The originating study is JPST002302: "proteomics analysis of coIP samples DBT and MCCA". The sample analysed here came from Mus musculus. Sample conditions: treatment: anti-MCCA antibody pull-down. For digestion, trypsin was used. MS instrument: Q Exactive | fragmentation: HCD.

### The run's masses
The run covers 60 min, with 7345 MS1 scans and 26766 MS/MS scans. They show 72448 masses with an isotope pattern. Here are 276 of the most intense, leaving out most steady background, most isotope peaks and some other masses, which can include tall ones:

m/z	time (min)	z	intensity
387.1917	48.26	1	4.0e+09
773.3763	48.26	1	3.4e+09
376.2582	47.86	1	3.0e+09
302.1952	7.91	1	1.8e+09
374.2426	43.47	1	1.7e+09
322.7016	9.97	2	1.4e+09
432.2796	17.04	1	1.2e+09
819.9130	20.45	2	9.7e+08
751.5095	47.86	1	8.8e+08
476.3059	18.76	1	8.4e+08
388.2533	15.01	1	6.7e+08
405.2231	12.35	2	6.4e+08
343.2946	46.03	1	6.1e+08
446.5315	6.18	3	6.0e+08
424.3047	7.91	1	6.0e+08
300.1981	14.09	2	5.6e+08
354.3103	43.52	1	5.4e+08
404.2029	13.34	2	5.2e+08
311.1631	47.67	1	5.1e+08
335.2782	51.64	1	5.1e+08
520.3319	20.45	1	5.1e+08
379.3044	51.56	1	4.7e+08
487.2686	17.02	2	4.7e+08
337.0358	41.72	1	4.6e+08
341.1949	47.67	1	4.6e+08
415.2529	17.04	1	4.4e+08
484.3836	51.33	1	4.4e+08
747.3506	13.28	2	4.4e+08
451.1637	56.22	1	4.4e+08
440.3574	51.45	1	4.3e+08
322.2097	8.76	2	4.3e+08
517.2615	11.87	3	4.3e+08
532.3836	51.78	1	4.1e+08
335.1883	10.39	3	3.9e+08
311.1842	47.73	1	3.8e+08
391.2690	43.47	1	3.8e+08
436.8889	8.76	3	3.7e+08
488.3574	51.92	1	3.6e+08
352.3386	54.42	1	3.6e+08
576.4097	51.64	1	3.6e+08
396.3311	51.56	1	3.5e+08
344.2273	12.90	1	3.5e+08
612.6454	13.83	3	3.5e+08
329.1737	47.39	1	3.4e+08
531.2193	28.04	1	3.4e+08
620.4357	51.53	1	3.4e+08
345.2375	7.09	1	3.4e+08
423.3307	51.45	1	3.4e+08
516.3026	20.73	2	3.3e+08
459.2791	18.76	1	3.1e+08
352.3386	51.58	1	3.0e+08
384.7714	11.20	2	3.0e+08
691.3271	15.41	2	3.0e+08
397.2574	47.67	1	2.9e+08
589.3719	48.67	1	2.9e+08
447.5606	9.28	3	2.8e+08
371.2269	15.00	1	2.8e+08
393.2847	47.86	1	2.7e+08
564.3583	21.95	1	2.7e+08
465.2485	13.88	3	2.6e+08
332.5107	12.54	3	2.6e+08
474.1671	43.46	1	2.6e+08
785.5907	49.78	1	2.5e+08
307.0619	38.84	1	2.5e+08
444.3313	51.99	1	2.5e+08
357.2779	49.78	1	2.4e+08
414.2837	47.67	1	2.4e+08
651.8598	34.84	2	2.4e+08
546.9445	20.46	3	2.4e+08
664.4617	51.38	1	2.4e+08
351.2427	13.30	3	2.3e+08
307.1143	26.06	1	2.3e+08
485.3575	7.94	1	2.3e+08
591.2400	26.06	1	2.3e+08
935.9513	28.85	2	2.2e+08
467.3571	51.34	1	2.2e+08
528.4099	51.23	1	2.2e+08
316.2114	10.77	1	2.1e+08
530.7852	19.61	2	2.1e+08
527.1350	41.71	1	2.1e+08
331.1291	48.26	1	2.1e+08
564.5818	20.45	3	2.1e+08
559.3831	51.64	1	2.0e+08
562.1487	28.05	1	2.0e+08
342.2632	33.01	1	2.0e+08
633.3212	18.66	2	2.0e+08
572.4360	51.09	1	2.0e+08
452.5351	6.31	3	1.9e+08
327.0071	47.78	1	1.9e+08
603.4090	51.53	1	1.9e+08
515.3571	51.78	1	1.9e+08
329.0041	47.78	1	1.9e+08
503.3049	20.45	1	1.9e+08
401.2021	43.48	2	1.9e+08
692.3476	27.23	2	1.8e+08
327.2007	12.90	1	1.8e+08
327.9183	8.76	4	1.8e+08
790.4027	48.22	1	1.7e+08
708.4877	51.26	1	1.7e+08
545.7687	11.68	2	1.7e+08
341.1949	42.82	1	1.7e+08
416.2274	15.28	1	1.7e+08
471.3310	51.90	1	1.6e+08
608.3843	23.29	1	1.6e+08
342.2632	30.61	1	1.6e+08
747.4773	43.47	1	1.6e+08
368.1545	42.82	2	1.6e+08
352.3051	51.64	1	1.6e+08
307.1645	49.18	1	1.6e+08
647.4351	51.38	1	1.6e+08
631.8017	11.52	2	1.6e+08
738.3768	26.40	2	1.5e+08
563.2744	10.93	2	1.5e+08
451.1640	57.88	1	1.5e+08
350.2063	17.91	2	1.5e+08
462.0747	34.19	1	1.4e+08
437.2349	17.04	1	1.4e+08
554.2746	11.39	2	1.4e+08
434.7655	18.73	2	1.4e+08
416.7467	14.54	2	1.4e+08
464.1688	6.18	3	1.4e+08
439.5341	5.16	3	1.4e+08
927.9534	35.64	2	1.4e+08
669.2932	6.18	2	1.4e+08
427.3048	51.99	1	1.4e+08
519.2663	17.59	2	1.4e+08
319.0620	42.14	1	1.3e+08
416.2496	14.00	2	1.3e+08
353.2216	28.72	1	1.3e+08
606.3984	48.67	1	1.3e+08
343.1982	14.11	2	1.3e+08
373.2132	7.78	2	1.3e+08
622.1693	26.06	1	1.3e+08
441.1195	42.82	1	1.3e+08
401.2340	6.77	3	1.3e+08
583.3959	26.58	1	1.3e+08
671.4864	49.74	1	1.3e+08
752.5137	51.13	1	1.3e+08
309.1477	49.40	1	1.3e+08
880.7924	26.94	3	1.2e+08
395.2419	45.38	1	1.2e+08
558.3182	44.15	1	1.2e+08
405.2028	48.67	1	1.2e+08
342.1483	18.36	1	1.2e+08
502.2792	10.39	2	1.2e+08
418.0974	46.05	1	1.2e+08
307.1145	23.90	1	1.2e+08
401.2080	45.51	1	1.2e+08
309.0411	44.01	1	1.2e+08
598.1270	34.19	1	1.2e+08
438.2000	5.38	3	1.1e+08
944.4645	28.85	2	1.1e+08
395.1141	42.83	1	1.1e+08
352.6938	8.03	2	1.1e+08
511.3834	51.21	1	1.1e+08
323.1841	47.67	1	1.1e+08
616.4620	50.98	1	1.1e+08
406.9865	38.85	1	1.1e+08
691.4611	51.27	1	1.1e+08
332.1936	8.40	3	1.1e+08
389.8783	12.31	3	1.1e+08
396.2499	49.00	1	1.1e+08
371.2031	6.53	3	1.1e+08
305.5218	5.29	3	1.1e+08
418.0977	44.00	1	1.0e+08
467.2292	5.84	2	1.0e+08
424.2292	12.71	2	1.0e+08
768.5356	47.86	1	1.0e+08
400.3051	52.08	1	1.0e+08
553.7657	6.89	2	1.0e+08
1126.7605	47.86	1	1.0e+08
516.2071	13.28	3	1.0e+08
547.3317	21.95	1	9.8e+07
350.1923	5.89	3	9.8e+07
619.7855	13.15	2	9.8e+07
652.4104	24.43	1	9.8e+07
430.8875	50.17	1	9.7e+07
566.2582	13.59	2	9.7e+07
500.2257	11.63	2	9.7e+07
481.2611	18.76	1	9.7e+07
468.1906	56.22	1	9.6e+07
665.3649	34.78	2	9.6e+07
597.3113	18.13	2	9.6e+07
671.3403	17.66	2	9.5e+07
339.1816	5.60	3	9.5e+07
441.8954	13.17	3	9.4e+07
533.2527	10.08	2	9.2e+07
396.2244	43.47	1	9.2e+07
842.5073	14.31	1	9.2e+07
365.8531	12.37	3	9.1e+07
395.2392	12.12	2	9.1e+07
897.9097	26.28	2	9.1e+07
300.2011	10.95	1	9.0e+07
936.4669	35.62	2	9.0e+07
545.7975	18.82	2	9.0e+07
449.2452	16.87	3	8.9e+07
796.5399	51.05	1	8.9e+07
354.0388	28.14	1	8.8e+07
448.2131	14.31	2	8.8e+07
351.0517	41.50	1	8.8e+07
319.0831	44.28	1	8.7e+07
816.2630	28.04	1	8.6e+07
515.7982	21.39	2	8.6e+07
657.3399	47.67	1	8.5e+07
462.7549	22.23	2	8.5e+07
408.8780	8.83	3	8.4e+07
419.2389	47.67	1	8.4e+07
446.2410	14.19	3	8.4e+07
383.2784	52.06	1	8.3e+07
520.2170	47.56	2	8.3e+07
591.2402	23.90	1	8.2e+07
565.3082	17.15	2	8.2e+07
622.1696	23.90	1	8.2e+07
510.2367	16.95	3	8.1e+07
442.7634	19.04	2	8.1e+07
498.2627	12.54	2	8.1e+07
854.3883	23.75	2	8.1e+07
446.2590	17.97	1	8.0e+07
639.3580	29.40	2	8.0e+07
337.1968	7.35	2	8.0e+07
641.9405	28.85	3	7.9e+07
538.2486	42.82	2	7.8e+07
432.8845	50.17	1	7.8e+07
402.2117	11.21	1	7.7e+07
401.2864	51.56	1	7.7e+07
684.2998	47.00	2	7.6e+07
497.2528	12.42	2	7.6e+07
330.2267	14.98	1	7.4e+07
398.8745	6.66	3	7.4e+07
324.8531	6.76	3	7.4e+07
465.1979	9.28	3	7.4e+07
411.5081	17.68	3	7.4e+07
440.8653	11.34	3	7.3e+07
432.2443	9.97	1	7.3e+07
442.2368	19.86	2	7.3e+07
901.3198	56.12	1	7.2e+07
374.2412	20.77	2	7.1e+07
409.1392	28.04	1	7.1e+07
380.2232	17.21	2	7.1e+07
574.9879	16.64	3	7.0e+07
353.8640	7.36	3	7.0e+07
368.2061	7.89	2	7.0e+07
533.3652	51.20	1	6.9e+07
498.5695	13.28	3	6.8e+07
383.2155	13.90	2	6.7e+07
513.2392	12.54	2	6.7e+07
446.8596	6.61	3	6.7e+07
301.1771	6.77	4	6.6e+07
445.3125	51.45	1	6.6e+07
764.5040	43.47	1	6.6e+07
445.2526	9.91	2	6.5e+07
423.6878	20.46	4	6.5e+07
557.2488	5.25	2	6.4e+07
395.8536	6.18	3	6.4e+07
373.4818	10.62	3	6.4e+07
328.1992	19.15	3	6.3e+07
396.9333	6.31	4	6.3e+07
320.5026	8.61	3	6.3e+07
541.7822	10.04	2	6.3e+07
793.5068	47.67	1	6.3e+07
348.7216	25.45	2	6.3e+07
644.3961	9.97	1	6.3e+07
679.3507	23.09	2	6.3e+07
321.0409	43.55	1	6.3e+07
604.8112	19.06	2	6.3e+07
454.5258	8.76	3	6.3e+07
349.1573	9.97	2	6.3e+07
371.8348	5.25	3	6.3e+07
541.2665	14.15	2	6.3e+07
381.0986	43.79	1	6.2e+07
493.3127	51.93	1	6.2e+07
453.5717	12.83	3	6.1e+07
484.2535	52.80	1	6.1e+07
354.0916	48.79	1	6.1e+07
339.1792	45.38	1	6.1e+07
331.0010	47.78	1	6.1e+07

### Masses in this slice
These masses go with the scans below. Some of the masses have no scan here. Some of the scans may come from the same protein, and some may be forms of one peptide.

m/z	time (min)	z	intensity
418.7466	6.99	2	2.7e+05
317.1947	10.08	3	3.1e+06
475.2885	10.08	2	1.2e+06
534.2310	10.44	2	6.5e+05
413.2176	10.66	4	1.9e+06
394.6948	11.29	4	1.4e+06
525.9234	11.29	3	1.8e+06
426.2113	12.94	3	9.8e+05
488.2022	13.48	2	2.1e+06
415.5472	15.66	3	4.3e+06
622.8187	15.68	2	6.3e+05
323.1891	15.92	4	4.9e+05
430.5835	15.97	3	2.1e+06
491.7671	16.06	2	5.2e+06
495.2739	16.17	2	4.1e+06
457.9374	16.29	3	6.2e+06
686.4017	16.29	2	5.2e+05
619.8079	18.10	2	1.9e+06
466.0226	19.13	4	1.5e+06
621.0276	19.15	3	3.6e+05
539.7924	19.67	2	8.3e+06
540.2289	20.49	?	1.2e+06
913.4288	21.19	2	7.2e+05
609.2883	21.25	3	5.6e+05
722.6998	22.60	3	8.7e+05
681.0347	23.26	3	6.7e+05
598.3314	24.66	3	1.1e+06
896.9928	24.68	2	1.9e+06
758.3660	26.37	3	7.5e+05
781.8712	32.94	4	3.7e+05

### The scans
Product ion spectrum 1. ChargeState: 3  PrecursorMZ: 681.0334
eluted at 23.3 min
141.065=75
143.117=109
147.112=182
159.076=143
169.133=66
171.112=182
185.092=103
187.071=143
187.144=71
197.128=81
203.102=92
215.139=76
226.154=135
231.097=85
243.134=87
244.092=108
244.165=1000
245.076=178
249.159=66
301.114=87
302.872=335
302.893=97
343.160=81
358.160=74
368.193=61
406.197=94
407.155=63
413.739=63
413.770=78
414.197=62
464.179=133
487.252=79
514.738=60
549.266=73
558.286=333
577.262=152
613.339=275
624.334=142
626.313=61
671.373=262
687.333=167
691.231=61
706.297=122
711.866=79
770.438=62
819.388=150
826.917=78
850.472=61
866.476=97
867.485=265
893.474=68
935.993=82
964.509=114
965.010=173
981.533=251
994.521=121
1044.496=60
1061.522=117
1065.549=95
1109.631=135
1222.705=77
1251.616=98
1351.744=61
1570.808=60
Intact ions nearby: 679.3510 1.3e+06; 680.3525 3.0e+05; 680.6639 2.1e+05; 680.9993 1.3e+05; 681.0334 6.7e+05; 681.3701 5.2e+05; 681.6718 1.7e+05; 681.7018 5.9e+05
Fragment annotation: [(147.112, "y1+ +K"), (244.165, "y2+ +P"), (487.252, "y4+ +QD"), (558.286, "y5+ +A"), (671.373, "y6+ +I"), (770.438, "y7+ +V"), (867.485, "y8+ +P"), (981.533, "y9+ +N"), (1109.631, "y10+ +K"), (1222.705, "y11+ +L"), (1351.744, "y12+ +E"), (935.993, "y17++"), (624.334, "y17+++"), (964.509, "y18++ +G"), (171.112, "b2+ +IG"), (414.197, "b5+ +GGE"), (577.262, "b6+ +Y"), (819.388, "b8+ +IE"), (226.154, "y2-H2O+"), (850.472, "y8-NH3+"), (143.117, "a2+"), (549.266, "a6+"), (159.076, "int GE-CO"), (169.133, "int PV-CO"), (187.071, "int GE"), (197.128, "int PV"), (215.139, "int IE-CO"), (243.134, "int IE"), (244.092, "int QD"), (301.114, "int GGGE"), (406.197, "int EYI"), (407.155, "int GGEY"), (965.010, "y18++ iso1")]
Sequence: IGGGEYIELKNPVIAQDPK (99%)

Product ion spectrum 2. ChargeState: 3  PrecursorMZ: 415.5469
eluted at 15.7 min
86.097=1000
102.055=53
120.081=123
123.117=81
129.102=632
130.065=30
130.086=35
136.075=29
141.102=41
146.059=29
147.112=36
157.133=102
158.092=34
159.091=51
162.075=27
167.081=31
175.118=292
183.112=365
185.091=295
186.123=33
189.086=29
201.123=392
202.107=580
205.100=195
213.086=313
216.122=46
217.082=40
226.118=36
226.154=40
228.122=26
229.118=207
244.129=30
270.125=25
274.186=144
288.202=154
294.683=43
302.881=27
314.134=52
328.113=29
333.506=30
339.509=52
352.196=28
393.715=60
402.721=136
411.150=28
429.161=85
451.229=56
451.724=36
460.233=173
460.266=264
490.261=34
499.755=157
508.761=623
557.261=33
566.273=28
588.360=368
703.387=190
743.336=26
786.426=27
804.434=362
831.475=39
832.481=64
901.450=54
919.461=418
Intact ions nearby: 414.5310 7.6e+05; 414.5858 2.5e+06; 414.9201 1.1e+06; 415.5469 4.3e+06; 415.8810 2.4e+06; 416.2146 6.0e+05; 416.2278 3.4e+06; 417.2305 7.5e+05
Fragment annotation: [(175.118, "y1+ +R"), (274.186, "y2+ +V"), (460.266, "y3+ +W"), (588.360, "y4+ +K"), (294.683, "y4++"), (703.387, "y5+ +D"), (352.196, "y5++"), (804.434, "y6+ +T"), (402.721, "y6++"), (919.461, "y7+ +D"), (460.233, "y7++"), (508.761, "y8++ +P"), (339.509, "y8+++"), (566.273, "y9++ +D"), (229.118, "b2+ +LD"), (158.092, "y1-NH3+"), (786.426, "y6-H2O+"), (393.715, "y6-H2O++"), (901.450, "y7-H2O+"), (451.229, "y7-H2O++"), (451.724, "y7-NH3++"), (499.755, "y8-H2O++"), (201.123, "a2+"), (185.091, "int DP-CO"), (189.086, "int DT-CO"), (213.086, "int DP"), (217.082, "int DT"), (244.129, "int DK"), (314.134, "int PDT"), (328.113, "int DPD"), (429.161, "int DPDT"), (743.336, "int PDTDKW"), (86.097, "immonium L/I"), (159.091, "immonium W")]
Sequence: LDPDTDKWVR (99%)

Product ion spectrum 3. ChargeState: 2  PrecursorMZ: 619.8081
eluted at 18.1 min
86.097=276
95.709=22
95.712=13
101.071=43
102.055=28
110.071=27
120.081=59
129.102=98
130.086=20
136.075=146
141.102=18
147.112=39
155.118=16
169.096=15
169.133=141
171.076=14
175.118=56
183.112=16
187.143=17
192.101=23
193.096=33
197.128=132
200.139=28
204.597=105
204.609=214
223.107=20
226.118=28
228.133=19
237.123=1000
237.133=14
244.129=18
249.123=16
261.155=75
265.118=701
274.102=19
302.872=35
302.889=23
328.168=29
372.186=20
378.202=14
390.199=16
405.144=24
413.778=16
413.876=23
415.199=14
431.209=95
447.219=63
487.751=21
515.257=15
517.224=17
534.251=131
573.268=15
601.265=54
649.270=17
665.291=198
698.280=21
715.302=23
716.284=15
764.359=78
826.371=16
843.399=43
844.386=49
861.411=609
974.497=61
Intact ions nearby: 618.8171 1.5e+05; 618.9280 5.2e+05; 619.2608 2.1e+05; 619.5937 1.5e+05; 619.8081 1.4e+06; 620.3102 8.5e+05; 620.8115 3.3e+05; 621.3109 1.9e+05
Fragment annotation: [(147.112, "y1+ +K"), (261.155, "y2+ +N"), (390.199, "y3+ +E"), (447.219, "y4+ +G"), (534.251, "y5+ +S"), (665.291, "y6+ +M"), (764.359, "y7+ +V"), (861.411, "y8+ +P"), (431.209, "y8++"), (974.497, "y9+ +I"), (487.751, "y9++"), (265.118, "b2+ +TY"), (378.202, "b3+ +I"), (129.102, "y1-H2O+"), (130.086, "y1-NH3+"), (244.129, "y2-NH3+"), (372.186, "y3-H2O+"), (517.224, "y5-NH3+"), (843.399, "y8-H2O+"), (844.386, "y8-NH3+"), (237.123, "a2+"), (169.133, "int PV-CO"), (197.128, "int PV"), (274.102, "int SGE"), (328.168, "int PVM"), (405.144, "int MSGE"), (415.199, "int PVMS"), (601.265, "int PVMSGE"), (86.097, "immonium L/I"), (102.055, "immonium E"), (136.075, "immonium Y")]
Sequence: TYIPVMSGENK (99%)

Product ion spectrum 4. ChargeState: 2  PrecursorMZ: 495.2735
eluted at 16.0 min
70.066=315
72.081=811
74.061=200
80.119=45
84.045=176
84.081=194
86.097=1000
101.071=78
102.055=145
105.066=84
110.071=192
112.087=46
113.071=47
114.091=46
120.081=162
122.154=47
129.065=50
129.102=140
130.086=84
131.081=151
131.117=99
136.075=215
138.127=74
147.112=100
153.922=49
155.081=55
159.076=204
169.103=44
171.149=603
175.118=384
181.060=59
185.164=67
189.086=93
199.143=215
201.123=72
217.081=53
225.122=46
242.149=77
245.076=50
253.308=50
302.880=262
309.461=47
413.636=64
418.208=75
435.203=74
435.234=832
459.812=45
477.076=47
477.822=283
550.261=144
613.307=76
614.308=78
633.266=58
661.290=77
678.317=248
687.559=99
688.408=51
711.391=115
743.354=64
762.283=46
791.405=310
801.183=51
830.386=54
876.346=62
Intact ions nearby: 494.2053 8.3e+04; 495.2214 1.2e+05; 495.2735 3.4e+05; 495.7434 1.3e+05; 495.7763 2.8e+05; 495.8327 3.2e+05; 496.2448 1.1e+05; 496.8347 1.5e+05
Fragment annotation: [(175.118, "y1+ +R"), (435.234, "y3+ +PY"), (550.261, "y4+ +D"), (678.317, "y5+ +Q"), (791.405, "y6+ +I"), (199.143, "b2+ +VV"), (418.208, "y3-NH3+"), (661.290, "y5-NH3+"), (171.149, "a2+"), (242.149, "int IQ"), (70.066, "immonium P"), (72.081, "immonium V"), (84.045, "immonium Q-NH3"), (86.097, "immonium L/I"), (101.071, "immonium Q"), (112.087, "immonium R-NH3"), (136.075, "immonium Y")]
Sequence: VVIQDPYR (98%)

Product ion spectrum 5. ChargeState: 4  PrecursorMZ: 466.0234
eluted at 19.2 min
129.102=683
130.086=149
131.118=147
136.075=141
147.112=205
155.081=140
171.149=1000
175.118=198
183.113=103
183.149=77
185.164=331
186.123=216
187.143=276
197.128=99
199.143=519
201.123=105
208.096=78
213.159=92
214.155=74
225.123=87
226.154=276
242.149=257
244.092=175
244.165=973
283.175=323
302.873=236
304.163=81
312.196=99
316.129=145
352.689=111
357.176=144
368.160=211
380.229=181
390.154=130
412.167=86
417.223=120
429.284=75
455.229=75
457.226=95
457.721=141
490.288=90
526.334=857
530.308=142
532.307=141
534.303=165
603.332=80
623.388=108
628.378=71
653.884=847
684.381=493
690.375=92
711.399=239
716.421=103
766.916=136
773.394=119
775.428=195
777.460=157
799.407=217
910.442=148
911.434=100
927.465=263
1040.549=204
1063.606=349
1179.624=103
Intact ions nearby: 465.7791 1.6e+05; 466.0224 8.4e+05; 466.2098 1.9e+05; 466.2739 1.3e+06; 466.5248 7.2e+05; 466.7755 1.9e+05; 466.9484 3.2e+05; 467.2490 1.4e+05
Fragment annotation: [(147.112, "y1+ +K"), (244.165, "y2+ +P"), (429.284, "y4+ +GK"), (526.334, "y5+ +P"), (623.388, "y6+ +P"), (312.196, "y6++"), (777.460, "y8+ +PG"), (653.884, "y12++"), (711.399, "y13++ +D"), (775.428, "y14++ +Q"), (199.143, "b2+ +VV"), (129.102, "y1-H2O+"), (130.086, "y1-NH3+"), (226.154, "y2-H2O+"), (766.916, "y14-NH3++"), (534.303, "b9-NH3++"), (171.149, "a2+"), (155.081, "int PG"), (185.164, "int VI-CO"), (186.123, "int GK"), (213.159, "int VI"), (214.155, "int IQ-CO"), (242.149, "int IQ"), (244.092, "int QD"), (283.175, "int PGK"), (357.176, "int IQD"), (380.229, "int PPGK"), (417.223, "int PYR"), (530.308, "int PYRL"), (684.381, "int PYRLPG"), (136.075, "immonium Y")]
Sequence: VVIQDPYRLPGPPGKPK (99%)

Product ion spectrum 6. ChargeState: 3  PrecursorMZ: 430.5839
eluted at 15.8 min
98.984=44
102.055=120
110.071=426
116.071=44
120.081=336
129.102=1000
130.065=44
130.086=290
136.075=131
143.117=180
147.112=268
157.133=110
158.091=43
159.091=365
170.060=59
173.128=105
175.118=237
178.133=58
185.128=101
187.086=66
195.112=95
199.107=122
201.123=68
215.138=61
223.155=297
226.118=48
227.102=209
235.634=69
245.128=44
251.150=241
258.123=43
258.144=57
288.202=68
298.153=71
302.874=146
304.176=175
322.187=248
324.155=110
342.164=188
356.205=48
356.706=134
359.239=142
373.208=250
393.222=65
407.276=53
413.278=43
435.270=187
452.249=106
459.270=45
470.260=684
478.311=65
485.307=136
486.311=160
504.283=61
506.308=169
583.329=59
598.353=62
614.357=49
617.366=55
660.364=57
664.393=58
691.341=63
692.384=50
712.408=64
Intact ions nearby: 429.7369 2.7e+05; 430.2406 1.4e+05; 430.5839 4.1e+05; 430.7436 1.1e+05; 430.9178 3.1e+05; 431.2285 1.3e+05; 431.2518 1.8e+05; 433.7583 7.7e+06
Fragment annotation: [(147.112, "y1+ +K"), (373.208, "y3+ +PE"), (470.260, "y4+ +P"), (235.634, "y4++"), (598.353, "y5+ +K"), (251.150, "b2+ +HI"), (322.187, "b3+ +A"), (435.270, "b4+ +I"), (506.308, "b5+ +A"), (692.384, "b6+ +W"), (459.270, "b8++ +KP"), (129.102, "y1-H2O+"), (130.086, "y1-NH3+"), (258.144, "y2-H2O+"), (452.249, "y4-H2O+"), (304.176, "b3-H2O+"), (223.155, "a2+"), (407.276, "a4+"), (478.311, "a5+"), (664.393, "a6+"), (157.133, "int IA-CO"), (185.128, "int IA"), (195.112, "int PP"), (199.107, "int PE-CO"), (227.102, "int PE"), (258.123, "int AW"), (324.155, "int PPE"), (102.055, "immonium E"), (110.071, "immonium H"), (159.091, "immonium W")]
Sequence: HIAIAWKPPEK (99%)

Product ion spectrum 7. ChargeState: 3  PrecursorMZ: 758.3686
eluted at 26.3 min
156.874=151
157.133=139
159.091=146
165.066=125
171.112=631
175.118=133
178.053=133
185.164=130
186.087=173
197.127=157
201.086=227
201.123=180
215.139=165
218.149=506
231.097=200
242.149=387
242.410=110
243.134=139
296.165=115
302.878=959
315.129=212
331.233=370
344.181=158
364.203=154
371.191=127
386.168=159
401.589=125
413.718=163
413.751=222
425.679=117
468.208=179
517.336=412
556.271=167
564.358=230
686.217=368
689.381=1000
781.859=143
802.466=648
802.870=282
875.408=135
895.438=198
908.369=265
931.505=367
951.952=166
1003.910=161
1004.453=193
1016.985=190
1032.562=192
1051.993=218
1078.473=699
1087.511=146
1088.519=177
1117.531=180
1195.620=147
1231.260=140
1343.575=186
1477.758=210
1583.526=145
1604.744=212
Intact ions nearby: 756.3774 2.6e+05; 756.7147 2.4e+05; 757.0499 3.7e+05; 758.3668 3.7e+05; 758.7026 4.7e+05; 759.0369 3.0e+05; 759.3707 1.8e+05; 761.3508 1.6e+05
Fragment annotation: [(218.149, "y2+ +AK"), (331.233, "y3+ +L"), (517.336, "y5+ +SV"), (689.381, "y7+ +GD"), (802.466, "y8+ +I"), (931.505, "y9+ +E"), (1032.562, "y10+ +T"), (1195.620, "y11+ +Y"), (1604.744, "y15+"), (802.870, "y15++"), (951.952, "y18++ +NAI"), (1051.993, "y20++ +AE"), (1087.511, "y21++ +A"), (171.112, "b2+ +VA"), (242.149, "b3+ +A"), (371.191, "b4+ +E"), (556.271, "b6+ +NA"), (1078.473, "b11+"), (201.123, "y2-NH3+"), (468.208, "b5-NH3+"), (186.087, "int NA"), (201.086, "int AE"), (215.139, "int EI-CO"), (231.097, "int TE"), (243.134, "int EI"), (315.129, "int AEN"), (344.181, "int TEI"), (386.168, "int AAEN")]
Sequence: VAAENAIGQSDYTEIGDSVLAK plus a sodium ion in place of a proton (+21.982 Da), site not determined (90%)

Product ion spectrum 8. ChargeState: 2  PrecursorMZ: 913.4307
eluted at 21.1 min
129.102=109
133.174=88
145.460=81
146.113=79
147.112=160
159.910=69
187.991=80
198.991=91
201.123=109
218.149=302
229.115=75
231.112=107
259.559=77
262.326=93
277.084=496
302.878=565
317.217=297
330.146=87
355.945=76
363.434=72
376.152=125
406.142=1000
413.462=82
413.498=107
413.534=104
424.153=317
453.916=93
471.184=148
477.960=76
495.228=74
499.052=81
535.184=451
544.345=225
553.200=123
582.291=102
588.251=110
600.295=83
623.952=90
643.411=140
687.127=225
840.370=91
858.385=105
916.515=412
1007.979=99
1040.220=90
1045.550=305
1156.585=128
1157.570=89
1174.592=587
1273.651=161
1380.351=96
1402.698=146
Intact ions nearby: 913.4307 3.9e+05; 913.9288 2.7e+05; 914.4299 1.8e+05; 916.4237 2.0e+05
Fragment annotation: [(147.112, "y1+ +K"), (218.149, "y2+ +A"), (317.217, "y3+ +V"), (544.345, "y5+ +NI"), (643.411, "y6+ +V"), (916.515, "y9+ +GTD"), (1045.550, "y10+ +E"), (1174.592, "y11+ +E"), (1273.651, "y12+ +V"), (1402.698, "y13+ +E"), (424.153, "b3+ +EFM[+15.9949]"), (553.200, "b4+ +E"), (129.102, "y1-H2O+"), (201.123, "y2-NH3+"), (1156.585, "y11-H2O+"), (1157.570, "y11-NH3+"), (406.142, "b3-H2O+"), (535.184, "b4-H2O+"), (229.115, "int EV"), (277.084, "int M[+15.9949]E"), (376.152, "int M[+15.9949]EV")]
Sequence: EFM[+15.9949]EVEEGTDVNIVAK (99%)

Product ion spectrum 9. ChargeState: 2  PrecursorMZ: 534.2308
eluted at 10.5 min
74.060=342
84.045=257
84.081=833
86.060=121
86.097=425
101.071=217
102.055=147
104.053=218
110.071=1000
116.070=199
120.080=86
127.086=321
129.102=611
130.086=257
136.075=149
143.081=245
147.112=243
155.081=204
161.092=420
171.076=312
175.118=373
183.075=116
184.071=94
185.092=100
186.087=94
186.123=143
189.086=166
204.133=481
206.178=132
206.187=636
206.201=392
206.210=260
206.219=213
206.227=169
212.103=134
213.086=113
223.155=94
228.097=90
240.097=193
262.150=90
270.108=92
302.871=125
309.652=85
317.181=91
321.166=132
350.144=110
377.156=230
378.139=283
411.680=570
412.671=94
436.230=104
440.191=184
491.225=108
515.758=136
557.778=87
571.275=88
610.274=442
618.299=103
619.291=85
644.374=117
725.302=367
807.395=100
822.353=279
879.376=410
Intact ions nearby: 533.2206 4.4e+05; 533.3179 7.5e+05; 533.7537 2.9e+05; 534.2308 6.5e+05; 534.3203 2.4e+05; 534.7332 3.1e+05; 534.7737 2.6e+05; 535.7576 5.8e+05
Fragment annotation: [(175.118, "y1+ +R"), (436.230, "y3+ +NF"), (610.274, "y4+ +C[+71.0371]"), (725.302, "y5+ +D"), (822.353, "y6+ +P"), (411.680, "y6++"), (879.376, "y7+ +G"), (440.191, "y7++"), (189.086, "b2+ +TS"), (171.076, "b2-H2O+"), (228.097, "b3-H2O+"), (74.060, "a1+"), (161.092, "a2+"), (270.108, "int GPD"), (120.080, "immonium F")]
Sequence: TSGPDC[+71.0371]NFR (90%)

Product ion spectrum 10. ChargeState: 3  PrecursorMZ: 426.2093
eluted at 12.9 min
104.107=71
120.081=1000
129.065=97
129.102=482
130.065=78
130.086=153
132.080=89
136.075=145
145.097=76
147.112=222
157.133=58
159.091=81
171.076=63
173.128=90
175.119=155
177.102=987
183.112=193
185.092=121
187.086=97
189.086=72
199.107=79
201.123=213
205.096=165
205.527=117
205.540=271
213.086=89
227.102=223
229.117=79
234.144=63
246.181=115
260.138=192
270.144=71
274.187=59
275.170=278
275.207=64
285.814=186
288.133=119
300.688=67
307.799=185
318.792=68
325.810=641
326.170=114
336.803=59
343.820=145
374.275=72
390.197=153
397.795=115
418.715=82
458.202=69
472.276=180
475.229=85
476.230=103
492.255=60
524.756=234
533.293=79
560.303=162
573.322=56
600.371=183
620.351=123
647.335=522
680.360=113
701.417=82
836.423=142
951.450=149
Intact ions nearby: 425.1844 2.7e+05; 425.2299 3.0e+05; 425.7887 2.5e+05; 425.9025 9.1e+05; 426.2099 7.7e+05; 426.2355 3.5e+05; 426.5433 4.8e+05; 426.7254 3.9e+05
Compared with scan 2, the neutral mass is about 31.99 Da heavier. Shared peaks include scan 2's b2+, y1+ and y2+. Moved by the same mass, divided by the ion's charge: that scan's y3+ to 492.255, y4+ to 620.351, y6+ to 836.423, y6++ to 418.715, y7+ to 951.450.
Fragment annotation: [(175.119, "y1+ +R"), (274.187, "y2+ +V"), (492.255, "y3+ +W[+31.9898]"), (620.351, "y4+ +K"), (836.423, "y6+ +TD"), (418.715, "y6++"), (951.450, "y7+ +D"), (476.230, "y7++"), (524.756, "y8++ +P"), (229.117, "b2+ +LD"), (326.170, "b3+ +P"), (475.229, "y3-NH3+"), (201.123, "a2+"), (159.091, "immonium W")]
Sequence: LDPDTDKW[+31.9898]VR (90%)

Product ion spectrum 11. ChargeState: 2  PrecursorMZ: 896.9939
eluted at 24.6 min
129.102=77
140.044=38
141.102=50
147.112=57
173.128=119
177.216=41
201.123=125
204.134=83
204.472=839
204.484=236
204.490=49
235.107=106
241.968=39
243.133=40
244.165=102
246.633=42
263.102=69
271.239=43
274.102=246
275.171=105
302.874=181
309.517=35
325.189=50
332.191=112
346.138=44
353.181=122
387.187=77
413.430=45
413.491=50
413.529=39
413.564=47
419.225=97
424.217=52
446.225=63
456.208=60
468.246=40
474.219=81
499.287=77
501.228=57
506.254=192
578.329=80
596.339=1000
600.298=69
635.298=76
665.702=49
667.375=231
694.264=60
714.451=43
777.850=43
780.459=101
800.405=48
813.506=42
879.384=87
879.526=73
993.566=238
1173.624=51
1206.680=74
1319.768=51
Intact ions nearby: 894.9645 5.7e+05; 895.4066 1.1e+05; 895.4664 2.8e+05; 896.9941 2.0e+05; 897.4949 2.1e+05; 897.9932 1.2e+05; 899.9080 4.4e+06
Fragment annotation: [(147.112, "y1+ +K"), (244.165, "y2+ +P"), (499.287, "y5+ +PSA"), (596.339, "y6+ +P"), (667.375, "y7+ +A"), (780.459, "y8+ +I"), (879.526, "y9+ +V"), (993.566, "y10+ +N"), (1206.680, "y12+ +NV"), (1319.768, "y13+ +I"), (201.123, "b2+ +SI"), (474.219, "b5+ +SGE"), (800.405, "b8+ +INV"), (129.102, "y1-H2O+"), (578.329, "y6-H2O+"), (456.208, "b5-H2O+"), (173.128, "a2+"), (446.225, "a5+"), (274.102, "int SGE"), (353.181, "int APPS"), (387.187, "int ISGE")]
Sequence: SISGEINVNVIAPPSAPK (99%)

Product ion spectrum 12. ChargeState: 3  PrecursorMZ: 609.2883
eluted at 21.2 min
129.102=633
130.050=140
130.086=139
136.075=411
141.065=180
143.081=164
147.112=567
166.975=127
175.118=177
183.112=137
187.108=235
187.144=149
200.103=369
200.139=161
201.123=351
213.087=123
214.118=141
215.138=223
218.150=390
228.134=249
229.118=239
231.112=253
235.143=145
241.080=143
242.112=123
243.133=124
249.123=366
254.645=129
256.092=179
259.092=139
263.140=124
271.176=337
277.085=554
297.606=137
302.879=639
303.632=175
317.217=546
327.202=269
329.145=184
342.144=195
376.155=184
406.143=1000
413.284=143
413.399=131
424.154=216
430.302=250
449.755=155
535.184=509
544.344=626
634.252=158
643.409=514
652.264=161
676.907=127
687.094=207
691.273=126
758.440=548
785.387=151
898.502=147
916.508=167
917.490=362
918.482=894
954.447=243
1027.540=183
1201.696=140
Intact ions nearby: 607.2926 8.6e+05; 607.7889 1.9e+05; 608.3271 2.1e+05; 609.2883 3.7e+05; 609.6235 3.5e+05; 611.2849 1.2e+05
Same neutral mass as scan 8, in a different charge state and at about the same time. The peaks in common include scan 8's b3+, y1+, y2+, y3+, y5+, y6+ and y9+.
Fragment annotation: [(147.112, "y1+ +K"), (218.150, "y2+ +A"), (317.217, "y3+ +V"), (430.302, "y4+ +I"), (544.344, "y5+ +N"), (643.409, "y6+ +V"), (758.440, "y7+ +D"), (916.508, "y9+ +GT"), (424.154, "b3+ +EFM[+15.9949]"), (652.264, "b5+ +EV"), (129.102, "y1-H2O+"), (130.086, "y1-NH3+"), (200.139, "y2-H2O+"), (201.123, "y2-NH3+"), (898.502, "y9-H2O+"), (449.755, "y9-H2O++"), (1027.540, "y10-H2O+"), (406.143, "b3-H2O+"), (535.184, "b4-H2O+"), (634.252, "b5-H2O+"), (249.123, "a2+"), (214.118, "int VN"), (228.134, "int NI"), (229.118, "int EV"), (241.080, "int EE-H2O"), (259.092, "int EE"), (277.085, "int M[+15.9949]E"), (327.202, "int VNI"), (329.145, "int DVN"), (376.155, "int M[+15.9949]EV")]
Sequence: EFM[+15.9949]EVEEGTDVNIVAK (99%)

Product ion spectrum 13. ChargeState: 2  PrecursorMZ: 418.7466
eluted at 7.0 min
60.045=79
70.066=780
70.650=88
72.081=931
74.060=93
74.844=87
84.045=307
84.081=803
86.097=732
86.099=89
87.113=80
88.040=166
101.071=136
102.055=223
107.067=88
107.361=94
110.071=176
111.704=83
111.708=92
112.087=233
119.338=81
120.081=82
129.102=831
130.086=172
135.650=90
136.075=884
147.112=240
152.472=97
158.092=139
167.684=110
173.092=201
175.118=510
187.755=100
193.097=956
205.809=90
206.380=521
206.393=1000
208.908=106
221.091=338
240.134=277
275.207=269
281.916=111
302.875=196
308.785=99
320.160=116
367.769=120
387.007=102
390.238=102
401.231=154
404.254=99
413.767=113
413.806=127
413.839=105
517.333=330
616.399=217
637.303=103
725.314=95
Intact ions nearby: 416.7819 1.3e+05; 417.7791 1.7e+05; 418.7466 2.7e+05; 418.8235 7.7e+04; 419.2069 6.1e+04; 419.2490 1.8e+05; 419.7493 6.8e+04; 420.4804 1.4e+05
Fragment annotation: [(147.112, "y1+ +K"), (275.207, "y2+ +K"), (404.254, "y3+ +E"), (517.333, "y4+ +I"), (616.399, "y5+ +V"), (390.238, "y6++ +Y"), (221.091, "b2+ +GY"), (320.160, "b3+ +V"), (129.102, "y1-H2O+"), (130.086, "y1-NH3+"), (193.097, "a2+"), (72.081, "immonium V"), (84.045, "immonium E-H2O"), (84.081, "immonium K-NH3"), (86.097, "immonium L/I"), (102.055, "immonium E"), (136.075, "immonium Y")]
Sequence: GYVIEKK (99%)

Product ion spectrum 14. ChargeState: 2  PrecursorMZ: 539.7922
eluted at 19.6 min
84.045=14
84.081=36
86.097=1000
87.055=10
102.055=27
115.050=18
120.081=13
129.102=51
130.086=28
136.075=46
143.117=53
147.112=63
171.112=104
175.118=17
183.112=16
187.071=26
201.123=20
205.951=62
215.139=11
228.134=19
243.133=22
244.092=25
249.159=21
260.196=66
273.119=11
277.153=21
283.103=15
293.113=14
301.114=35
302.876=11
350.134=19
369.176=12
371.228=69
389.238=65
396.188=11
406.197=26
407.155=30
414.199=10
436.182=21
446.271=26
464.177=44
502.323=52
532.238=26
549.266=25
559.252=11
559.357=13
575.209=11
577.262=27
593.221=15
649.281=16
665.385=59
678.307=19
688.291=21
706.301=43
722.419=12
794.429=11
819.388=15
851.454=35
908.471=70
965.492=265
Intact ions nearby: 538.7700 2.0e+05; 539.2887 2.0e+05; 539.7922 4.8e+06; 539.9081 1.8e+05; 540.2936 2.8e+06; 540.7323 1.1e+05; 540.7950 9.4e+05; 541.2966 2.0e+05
Compared with scan 1, this peptide measures about 962.51 Da lighter. Recurring here: that scan's b2+, b5+, b6+, b8+ and y1+. Shifted by that mass: scan 1's y11+ to 260.196 (y2+ here), y12+ to 389.238 (y3+ here).
Fragment annotation: [(147.112, "y1+ +K"), (260.196, "y2+ +L"), (389.238, "y3+ +E"), (502.323, "y4+ +I"), (665.385, "y5+ +Y"), (794.429, "y6+ +E"), (851.454, "y7+ +G"), (908.471, "y8+ +G"), (965.492, "y9+ +G"), (171.112, "b2+ +IG"), (228.134, "b3+ +G"), (414.199, "b5+ +GE"), (577.262, "b6+ +Y"), (819.388, "b8+ +IE"), (129.102, "y1-H2O+"), (130.086, "y1-NH3+"), (371.228, "y3-H2O+"), (396.188, "b5-H2O+"), (559.252, "b6-H2O+"), (143.117, "a2+"), (549.266, "a6+"), (87.055, "int GG-CO"), (115.050, "int GG"), (187.071, "int GE"), (215.139, "int IE-CO"), (243.133, "int IE"), (244.092, "int GGE"), (249.159, "int YI-CO"), (277.153, "int YI"), (293.113, "int EY"), (301.114, "int GGGE"), (350.134, "int GEY"), (406.197, "int EYI"), (407.155, "int GGEY"), (84.045, "immonium E-H2O"), (84.081, "immonium K-NH3"), (86.097, "immonium L/I"), (102.055, "immonium E"), (136.075, "immonium Y")]
Sequence: IGGGEYIELK (99%)

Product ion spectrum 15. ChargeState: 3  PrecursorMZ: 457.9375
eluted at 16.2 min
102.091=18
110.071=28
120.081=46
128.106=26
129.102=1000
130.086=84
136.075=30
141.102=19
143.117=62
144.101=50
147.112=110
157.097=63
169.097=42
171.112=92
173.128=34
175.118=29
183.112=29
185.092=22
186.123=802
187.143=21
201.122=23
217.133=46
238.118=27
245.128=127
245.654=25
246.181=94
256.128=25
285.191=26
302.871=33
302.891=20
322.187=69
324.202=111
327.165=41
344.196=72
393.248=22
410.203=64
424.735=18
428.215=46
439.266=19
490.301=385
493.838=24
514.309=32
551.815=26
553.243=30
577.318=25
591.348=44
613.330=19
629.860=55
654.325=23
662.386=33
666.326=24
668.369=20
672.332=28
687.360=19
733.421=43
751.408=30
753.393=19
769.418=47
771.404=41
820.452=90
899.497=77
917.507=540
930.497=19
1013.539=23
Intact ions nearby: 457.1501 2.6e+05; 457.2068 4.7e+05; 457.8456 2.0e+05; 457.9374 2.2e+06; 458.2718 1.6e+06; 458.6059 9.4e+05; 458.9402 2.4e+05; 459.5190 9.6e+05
Fragment annotation: [(147.112, "y1+ +K"), (246.181, "y2+ +V"), (393.248, "y3+ +F"), (490.301, "y4+ +P"), (245.654, "y4++"), (591.348, "y5+ +T"), (662.386, "y6+ +A"), (733.421, "y7+ +A"), (820.452, "y8+ +S"), (917.507, "y9+ +P"), (551.815, "y11++ +GK"), (629.860, "y13++ +GV"), (171.112, "b2+ +IG"), (129.102, "y1-H2O+"), (130.086, "y1-NH3+"), (899.497, "y9-H2O+"), (143.117, "a2+"), (238.118, "int PSA-H2O"), (256.128, "int PSA"), (285.191, "int VGK"), (327.165, "int PSAA"), (344.196, "int PFV"), (428.215, "int PSAAT"), (120.081, "immonium F")]
Sequence: IGVGKPSAATPFVK (99%)

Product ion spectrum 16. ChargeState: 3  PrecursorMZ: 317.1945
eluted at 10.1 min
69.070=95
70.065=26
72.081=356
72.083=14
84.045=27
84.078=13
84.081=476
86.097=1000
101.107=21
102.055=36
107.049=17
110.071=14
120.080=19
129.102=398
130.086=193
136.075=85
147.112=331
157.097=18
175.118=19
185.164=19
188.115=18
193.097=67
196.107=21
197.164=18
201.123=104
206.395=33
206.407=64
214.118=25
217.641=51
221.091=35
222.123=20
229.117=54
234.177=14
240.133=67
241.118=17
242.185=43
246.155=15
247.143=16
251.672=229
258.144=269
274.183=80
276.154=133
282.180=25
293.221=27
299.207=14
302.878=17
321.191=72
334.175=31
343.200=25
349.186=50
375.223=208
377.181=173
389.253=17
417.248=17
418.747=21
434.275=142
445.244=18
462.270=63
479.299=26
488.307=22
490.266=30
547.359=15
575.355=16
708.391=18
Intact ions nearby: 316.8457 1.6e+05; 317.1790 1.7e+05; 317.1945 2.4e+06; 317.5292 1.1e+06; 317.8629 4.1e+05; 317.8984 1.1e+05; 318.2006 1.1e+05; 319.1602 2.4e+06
Fragment annotation: [(147.112, "y1+ +K"), (276.154, "y2+ +E"), (375.223, "y3+ +V"), (188.115, "y3++"), (488.307, "y4+ +I"), (708.391, "y6+ +GY"), (418.747, "y7++ +K"), (242.185, "b2+ +IK"), (299.207, "b3+ +G"), (462.270, "b4+ +Y"), (575.355, "b5+ +I"), (129.102, "y1-H2O+"), (130.086, "y1-NH3+"), (258.144, "y2-H2O+"), (282.180, "b3-NH3+"), (445.244, "b4-NH3+"), (434.275, "a4+"), (547.359, "a5+"), (193.097, "int GY-CO"), (201.123, "int VE-CO"), (221.091, "int GY"), (229.117, "int VE"), (334.175, "int GYI"), (349.186, "int KGY"), (72.081, "immonium V"), (84.045, "immonium E-H2O"), (84.081, "immonium K-NH3"), (86.097, "immonium L/I"), (101.107, "immonium K"), (102.055, "immonium E"), (136.075, "immonium Y")]
Sequence: IKGYIVEK (99%)

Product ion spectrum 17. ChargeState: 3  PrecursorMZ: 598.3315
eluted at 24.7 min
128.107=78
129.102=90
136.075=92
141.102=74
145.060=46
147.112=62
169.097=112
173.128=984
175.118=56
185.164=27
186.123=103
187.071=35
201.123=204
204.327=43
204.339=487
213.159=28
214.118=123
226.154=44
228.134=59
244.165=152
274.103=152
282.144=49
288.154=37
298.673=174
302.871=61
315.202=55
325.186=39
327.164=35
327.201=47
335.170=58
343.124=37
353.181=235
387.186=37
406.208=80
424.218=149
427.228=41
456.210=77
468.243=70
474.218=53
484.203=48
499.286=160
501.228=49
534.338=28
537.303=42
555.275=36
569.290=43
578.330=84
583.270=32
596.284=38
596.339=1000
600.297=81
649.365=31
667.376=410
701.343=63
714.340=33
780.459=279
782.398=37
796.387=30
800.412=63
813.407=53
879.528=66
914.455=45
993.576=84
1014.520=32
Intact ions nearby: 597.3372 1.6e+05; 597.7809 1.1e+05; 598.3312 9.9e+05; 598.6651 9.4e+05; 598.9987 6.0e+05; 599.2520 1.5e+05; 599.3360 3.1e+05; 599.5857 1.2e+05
The same neutral mass as scan 11, in a different charge state and at about the same time. Recurring here: scan 11's y1+, y2+, y5+, y6+, y7+, y8+, y9+ and y10+.
Fragment annotation: [(147.112, "y1+ +K"), (244.165, "y2+ +P"), (315.202, "y3+ +A"), (499.286, "y5+ +PS"), (596.339, "y6+ +P"), (298.673, "y6++"), (667.376, "y7+ +A"), (780.459, "y8+ +I"), (879.528, "y9+ +V"), (993.576, "y10+ +N"), (201.123, "b2+ +SI"), (288.154, "b3+ +S"), (474.218, "b5+ +GE"), (701.343, "b7+ +IN"), (800.412, "b8+ +V"), (914.455, "b9+ +N"), (129.102, "y1-H2O+"), (226.154, "y2-H2O+"), (578.330, "y6-H2O+"), (649.365, "y7-H2O+"), (325.186, "y7-H2O++"), (327.164, "b4-H2O+"), (456.210, "b5-H2O+"), (569.290, "b6-H2O+"), (782.398, "b8-H2O+"), (173.128, "a2+"), (141.102, "int AP-CO"), (145.060, "int SG"), (169.097, "int AP"), (185.164, "int VI-CO"), (186.123, "int NV-CO"), (187.071, "int GE"), (213.159, "int VI"), (214.118, "int NV"), (228.134, "int IN"), (274.103, "int SGE"), (282.144, "int PPS"), (327.201, "int INV"), (353.181, "int APPS"), (387.186, "int ISGE"), (427.228, "int NVNV")]
Sequence: SISGEINVNVIAPPSAPK (99%)

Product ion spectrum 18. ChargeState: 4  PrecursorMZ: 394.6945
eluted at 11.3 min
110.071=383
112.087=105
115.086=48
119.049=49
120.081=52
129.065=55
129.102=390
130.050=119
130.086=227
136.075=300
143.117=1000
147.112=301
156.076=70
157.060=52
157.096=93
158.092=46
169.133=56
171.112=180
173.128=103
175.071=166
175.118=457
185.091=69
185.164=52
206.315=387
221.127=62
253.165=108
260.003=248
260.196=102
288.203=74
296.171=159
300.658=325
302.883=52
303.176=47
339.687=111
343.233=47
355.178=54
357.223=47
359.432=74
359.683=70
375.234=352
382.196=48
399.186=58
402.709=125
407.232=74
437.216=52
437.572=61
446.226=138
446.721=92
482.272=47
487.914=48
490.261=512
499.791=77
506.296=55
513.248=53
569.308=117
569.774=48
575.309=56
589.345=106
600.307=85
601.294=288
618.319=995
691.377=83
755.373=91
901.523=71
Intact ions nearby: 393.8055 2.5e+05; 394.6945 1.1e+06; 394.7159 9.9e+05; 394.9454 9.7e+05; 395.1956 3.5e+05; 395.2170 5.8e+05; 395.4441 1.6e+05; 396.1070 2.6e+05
Fragment annotation: [(147.112, "y1+ +K"), (260.196, "y2+ +I"), (407.232, "y3+ +M[+15.9949]"), (755.373, "y6+ +GQY"), (446.721, "y7++ +H"), (569.308, "b5+"), (129.102, "y1-H2O+"), (130.086, "y1-NH3+"), (343.233, "y3-CH4SO+"), (506.296, "y4-CH4SO+"), (691.377, "y6-CH4SO+"), (175.071, "a2+"), (110.071, "immonium H"), (112.087, "immonium R-NH3"), (136.075, "immonium Y")]
Sequence: DSLRPDHGQYM[+15.9949]IK (99%)

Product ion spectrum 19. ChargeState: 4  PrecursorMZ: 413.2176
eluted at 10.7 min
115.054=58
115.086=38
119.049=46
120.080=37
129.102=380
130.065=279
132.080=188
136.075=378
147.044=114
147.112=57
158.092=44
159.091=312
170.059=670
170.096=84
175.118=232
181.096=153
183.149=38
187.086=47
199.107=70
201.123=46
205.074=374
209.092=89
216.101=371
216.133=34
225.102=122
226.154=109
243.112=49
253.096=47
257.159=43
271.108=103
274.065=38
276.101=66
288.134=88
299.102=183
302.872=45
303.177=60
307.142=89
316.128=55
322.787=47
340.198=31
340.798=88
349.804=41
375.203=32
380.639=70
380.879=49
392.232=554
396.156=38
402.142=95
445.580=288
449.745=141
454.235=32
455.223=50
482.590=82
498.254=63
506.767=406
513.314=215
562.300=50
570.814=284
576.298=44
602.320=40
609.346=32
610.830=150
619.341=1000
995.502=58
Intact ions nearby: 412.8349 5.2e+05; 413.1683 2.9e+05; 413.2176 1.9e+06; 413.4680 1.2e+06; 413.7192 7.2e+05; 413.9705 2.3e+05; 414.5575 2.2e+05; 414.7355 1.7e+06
Fragment annotation: [(175.118, "y1+ +R"), (303.177, "y2+ +Q"), (513.314, "y4+ +PI"), (257.159, "y4++"), (392.232, "y7++ +GGR"), (449.745, "y8++ +D"), (506.767, "y9++ +N"), (570.814, "y10++ +K"), (380.879, "y10+++"), (619.341, "y11++ +P"), (445.580, "y12+++ +P"), (316.128, "b2+ +WE"), (158.092, "y1-NH3+"), (995.502, "y9-NH3+"), (498.254, "y9-NH3++"), (562.300, "y10-NH3++"), (610.830, "y11-NH3++"), (288.134, "a2+"), (226.154, "int PK"), (340.198, "int PKN"), (455.223, "int PKND"), (159.091, "immonium W")]
Sequence: WEPPKNDGGRPIQR (99%)

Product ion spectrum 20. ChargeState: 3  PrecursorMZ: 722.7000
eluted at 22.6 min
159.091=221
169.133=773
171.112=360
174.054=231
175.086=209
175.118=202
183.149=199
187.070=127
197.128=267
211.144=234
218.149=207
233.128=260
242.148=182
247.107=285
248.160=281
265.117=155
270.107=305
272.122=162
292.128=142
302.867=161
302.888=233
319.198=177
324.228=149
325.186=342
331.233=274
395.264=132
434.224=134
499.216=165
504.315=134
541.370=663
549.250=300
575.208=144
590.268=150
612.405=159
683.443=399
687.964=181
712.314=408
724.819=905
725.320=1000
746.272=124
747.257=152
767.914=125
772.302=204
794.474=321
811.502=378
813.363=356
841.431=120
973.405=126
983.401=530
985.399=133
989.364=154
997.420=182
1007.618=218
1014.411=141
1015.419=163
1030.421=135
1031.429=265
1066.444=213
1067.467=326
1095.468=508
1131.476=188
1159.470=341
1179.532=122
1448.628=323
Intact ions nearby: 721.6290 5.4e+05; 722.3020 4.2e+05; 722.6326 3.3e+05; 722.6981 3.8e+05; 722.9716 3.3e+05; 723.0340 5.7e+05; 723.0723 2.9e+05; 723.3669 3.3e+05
Fragment annotation: none made
Sequence: no peptide assigned

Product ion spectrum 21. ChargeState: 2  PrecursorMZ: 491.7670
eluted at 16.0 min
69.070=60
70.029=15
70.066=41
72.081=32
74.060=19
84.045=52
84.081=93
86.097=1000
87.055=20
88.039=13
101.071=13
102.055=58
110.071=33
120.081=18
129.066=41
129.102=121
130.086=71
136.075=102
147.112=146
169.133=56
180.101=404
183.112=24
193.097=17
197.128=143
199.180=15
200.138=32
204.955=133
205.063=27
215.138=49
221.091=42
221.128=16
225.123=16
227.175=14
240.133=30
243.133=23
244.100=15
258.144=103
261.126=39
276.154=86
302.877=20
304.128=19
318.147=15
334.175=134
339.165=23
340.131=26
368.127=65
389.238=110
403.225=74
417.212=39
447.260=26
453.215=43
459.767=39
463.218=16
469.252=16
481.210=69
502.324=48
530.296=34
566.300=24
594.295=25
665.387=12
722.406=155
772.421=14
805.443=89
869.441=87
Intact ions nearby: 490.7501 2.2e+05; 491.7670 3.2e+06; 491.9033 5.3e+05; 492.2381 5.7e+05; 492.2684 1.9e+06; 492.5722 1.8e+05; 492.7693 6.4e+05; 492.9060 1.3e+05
Fragment annotation: [(147.112, "y1+ +K"), (276.154, "y2+ +E"), (389.238, "y3+ +I"), (502.324, "y4+ +I"), (665.387, "y5+ +Y"), (722.406, "y6+ +G"), (869.441, "y7+ +M[+15.9949]"), (261.126, "b2+ +IM[+15.9949]"), (318.147, "b3+ +G"), (481.210, "b4+ +Y"), (594.295, "b5+ +I"), (129.102, "y1-H2O+"), (130.086, "y1-NH3+"), (258.144, "y2-H2O+"), (805.443, "y7-CH4SO+"), (197.128, "b2-CH4SO+"), (417.212, "b4-CH4SO+"), (530.296, "b5-CH4SO+"), (772.421, "b7-CH4SO+"), (453.215, "a4+"), (566.300, "a5+"), (459.767, "precursor-CH4SO++"), (193.097, "int GY-CO"), (199.180, "int II-CO"), (205.063, "int M[+15.9949]G"), (215.138, "int IE-CO"), (221.091, "int GY"), (225.123, "int IE-H2O"), (227.175, "int II"), (243.133, "int IE"), (334.175, "int GYI"), (368.127, "int M[+15.9949]GY"), (447.260, "int GYII"), (84.045, "immonium E-H2O"), (84.081, "immonium K-NH3"), (86.097, "immonium L/I"), (102.055, "immonium E"), (136.075, "immonium Y")]
Sequence: IM[+15.9949]GYIIEK (99%)

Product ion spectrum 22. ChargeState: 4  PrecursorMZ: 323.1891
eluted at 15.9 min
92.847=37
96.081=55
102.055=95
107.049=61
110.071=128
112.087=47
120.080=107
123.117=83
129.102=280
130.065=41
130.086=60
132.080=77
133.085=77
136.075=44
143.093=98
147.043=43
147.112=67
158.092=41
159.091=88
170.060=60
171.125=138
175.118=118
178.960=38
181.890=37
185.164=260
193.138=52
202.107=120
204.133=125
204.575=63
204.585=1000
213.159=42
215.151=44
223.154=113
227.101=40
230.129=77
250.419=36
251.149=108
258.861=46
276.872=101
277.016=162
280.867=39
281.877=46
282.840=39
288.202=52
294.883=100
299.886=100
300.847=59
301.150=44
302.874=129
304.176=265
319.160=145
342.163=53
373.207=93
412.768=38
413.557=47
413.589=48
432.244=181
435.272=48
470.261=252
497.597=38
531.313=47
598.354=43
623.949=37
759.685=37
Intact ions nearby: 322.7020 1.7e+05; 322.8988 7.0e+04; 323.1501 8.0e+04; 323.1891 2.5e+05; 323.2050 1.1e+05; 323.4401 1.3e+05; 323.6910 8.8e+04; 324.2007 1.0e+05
Same neutral mass as scan 6, at another charge and at about the same time. Shared peaks include scan 6's b2+, b4+, y1+, y3+, y4+ and y5+.
Fragment annotation: [(147.112, "y1+ +K"), (373.207, "y3+ +PE"), (470.261, "y4+ +P"), (598.354, "y5+ +K"), (251.149, "b2+ +HI"), (435.272, "b4+ +AI"), (129.102, "y1-H2O+"), (130.086, "y1-NH3+"), (304.176, "b3-H2O+"), (223.154, "a2+"), (102.055, "immonium E"), (110.071, "immonium H"), (159.091, "immonium W")]
Sequence: HIAIAWKPPEK (99%)

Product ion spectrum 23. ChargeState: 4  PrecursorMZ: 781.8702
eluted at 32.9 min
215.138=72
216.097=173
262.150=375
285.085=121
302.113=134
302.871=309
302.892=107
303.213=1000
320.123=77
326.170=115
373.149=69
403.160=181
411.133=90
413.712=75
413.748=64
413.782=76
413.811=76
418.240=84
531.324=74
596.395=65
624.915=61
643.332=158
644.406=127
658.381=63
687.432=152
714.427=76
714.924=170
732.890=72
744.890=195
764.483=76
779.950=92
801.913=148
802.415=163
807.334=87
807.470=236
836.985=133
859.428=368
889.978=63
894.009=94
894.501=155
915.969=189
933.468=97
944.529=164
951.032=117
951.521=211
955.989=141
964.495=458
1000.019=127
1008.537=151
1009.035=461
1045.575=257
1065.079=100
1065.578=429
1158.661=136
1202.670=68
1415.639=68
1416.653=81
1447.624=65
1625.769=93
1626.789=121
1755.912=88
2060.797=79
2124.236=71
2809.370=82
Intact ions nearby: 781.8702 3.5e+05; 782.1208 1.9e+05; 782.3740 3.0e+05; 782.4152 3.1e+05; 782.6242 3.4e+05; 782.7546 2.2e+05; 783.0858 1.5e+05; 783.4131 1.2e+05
Fragment annotation: [(303.213, "y2+ +KR"), (418.240, "y3+ +D"), (531.324, "y4+ +I"), (644.406, "y5+ +I"), (807.470, "y6+ +Y"), (944.529, "y7+ +H"), (1045.575, "y8+ +T"), (1158.661, "y9+ +I"), (744.890, "y13++"), (801.913, "y14++ +N"), (859.428, "y15++ +D"), (915.969, "y16++ +L"), (964.495, "y17++ +P"), (643.332, "y17+++"), (1000.019, "y18++ +A"), (955.989, "y17-NH3++"), (807.334, "b7-H2O+"), (326.170, "int PLD"), (373.149, "int WDA"), (403.160, "int TWD"), (411.133, "int SC[+57.0215]Y"), (802.415, "y14++ iso1")]
Sequence: AESC[+57.0215]YLTWDAPLDNGGSEITHYIIDKR (99%)

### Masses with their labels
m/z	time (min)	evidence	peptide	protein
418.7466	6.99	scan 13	GYVIEKK	Ttn
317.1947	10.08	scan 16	IKGYIVEK	Ttn
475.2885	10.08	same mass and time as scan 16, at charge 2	IKGYIVEK	Ttn
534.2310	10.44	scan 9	TSGPDC[+71.0371]NFR	Ttn
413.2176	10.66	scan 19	WEPPKNDGGRPIQR	Ttn
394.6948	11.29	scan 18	DSLRPDHGQYM[+15.9949]IK	Ttn
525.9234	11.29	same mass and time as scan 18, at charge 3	DSLRPDHGQYM[+15.9949]IK	Ttn
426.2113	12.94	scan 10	LDPDTDKW[+31.9898]VR	Ttn
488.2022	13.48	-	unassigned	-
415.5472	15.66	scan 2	LDPDTDKWVR	Ttn
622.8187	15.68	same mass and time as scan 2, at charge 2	LDPDTDKWVR	Ttn
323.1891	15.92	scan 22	HIAIAWKPPEK	Ttn
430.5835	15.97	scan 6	HIAIAWKPPEK	Ttn
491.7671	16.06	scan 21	IM[+15.9949]GYIIEK	Ttn
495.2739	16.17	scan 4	VVIQDPYR	Ttn
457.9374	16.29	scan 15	IGVGKPSAATPFVK	Ttn
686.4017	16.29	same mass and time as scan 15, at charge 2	IGVGKPSAATPFVK	Ttn
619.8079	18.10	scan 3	TYIPVMSGENK	Ttn
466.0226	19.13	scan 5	VVIQDPYRLPGPPGKPK	Ttn
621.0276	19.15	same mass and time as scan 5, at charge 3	VVIQDPYRLPGPPGKPK	Ttn
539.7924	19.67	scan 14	IGGGEYIELK	Ttn
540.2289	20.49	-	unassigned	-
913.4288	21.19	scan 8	EFM[+15.9949]EVEEGTDVNIVAK	Ttn
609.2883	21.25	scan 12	EFM[+15.9949]EVEEGTDVNIVAK	Ttn
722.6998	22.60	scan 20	unassigned	-
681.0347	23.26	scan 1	IGGGEYIELKNPVIAQDPK	Ttn
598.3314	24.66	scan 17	SISGEINVNVIAPPSAPK	Ttn
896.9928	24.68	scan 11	SISGEINVNVIAPPSAPK	Ttn
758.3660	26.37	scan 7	VAAENAIGQSDYTEIGDSVLAK, carrying a sodium ion in place of a proton (+21.982 Da) at an undetermined site	Ttn
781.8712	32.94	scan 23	AESC[+57.0215]YLTWDAPLDNGGSEITHYIIDKR	Ttn

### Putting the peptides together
- Scans 1, 2, 3, 4, 5, 6, 7, 8, 9, 10, 11, 12, 13, 14, 15, 16, 17, 18, 19, 21, 22 and 23: 18 peptides of Titin (Ttn, A2ASS6). These scans cover residues 15060-15073, 15264-15281, 15408-15415, 15711-15720, 15946-15967, 15993-16006, 16025-16033, 16089-16099, 16314-16324, 16348-16366, 16400-16407, 16559-16571, 17300-17326, 17379-17395, 17734-17740 and 17913-17928 of its 35213 residues.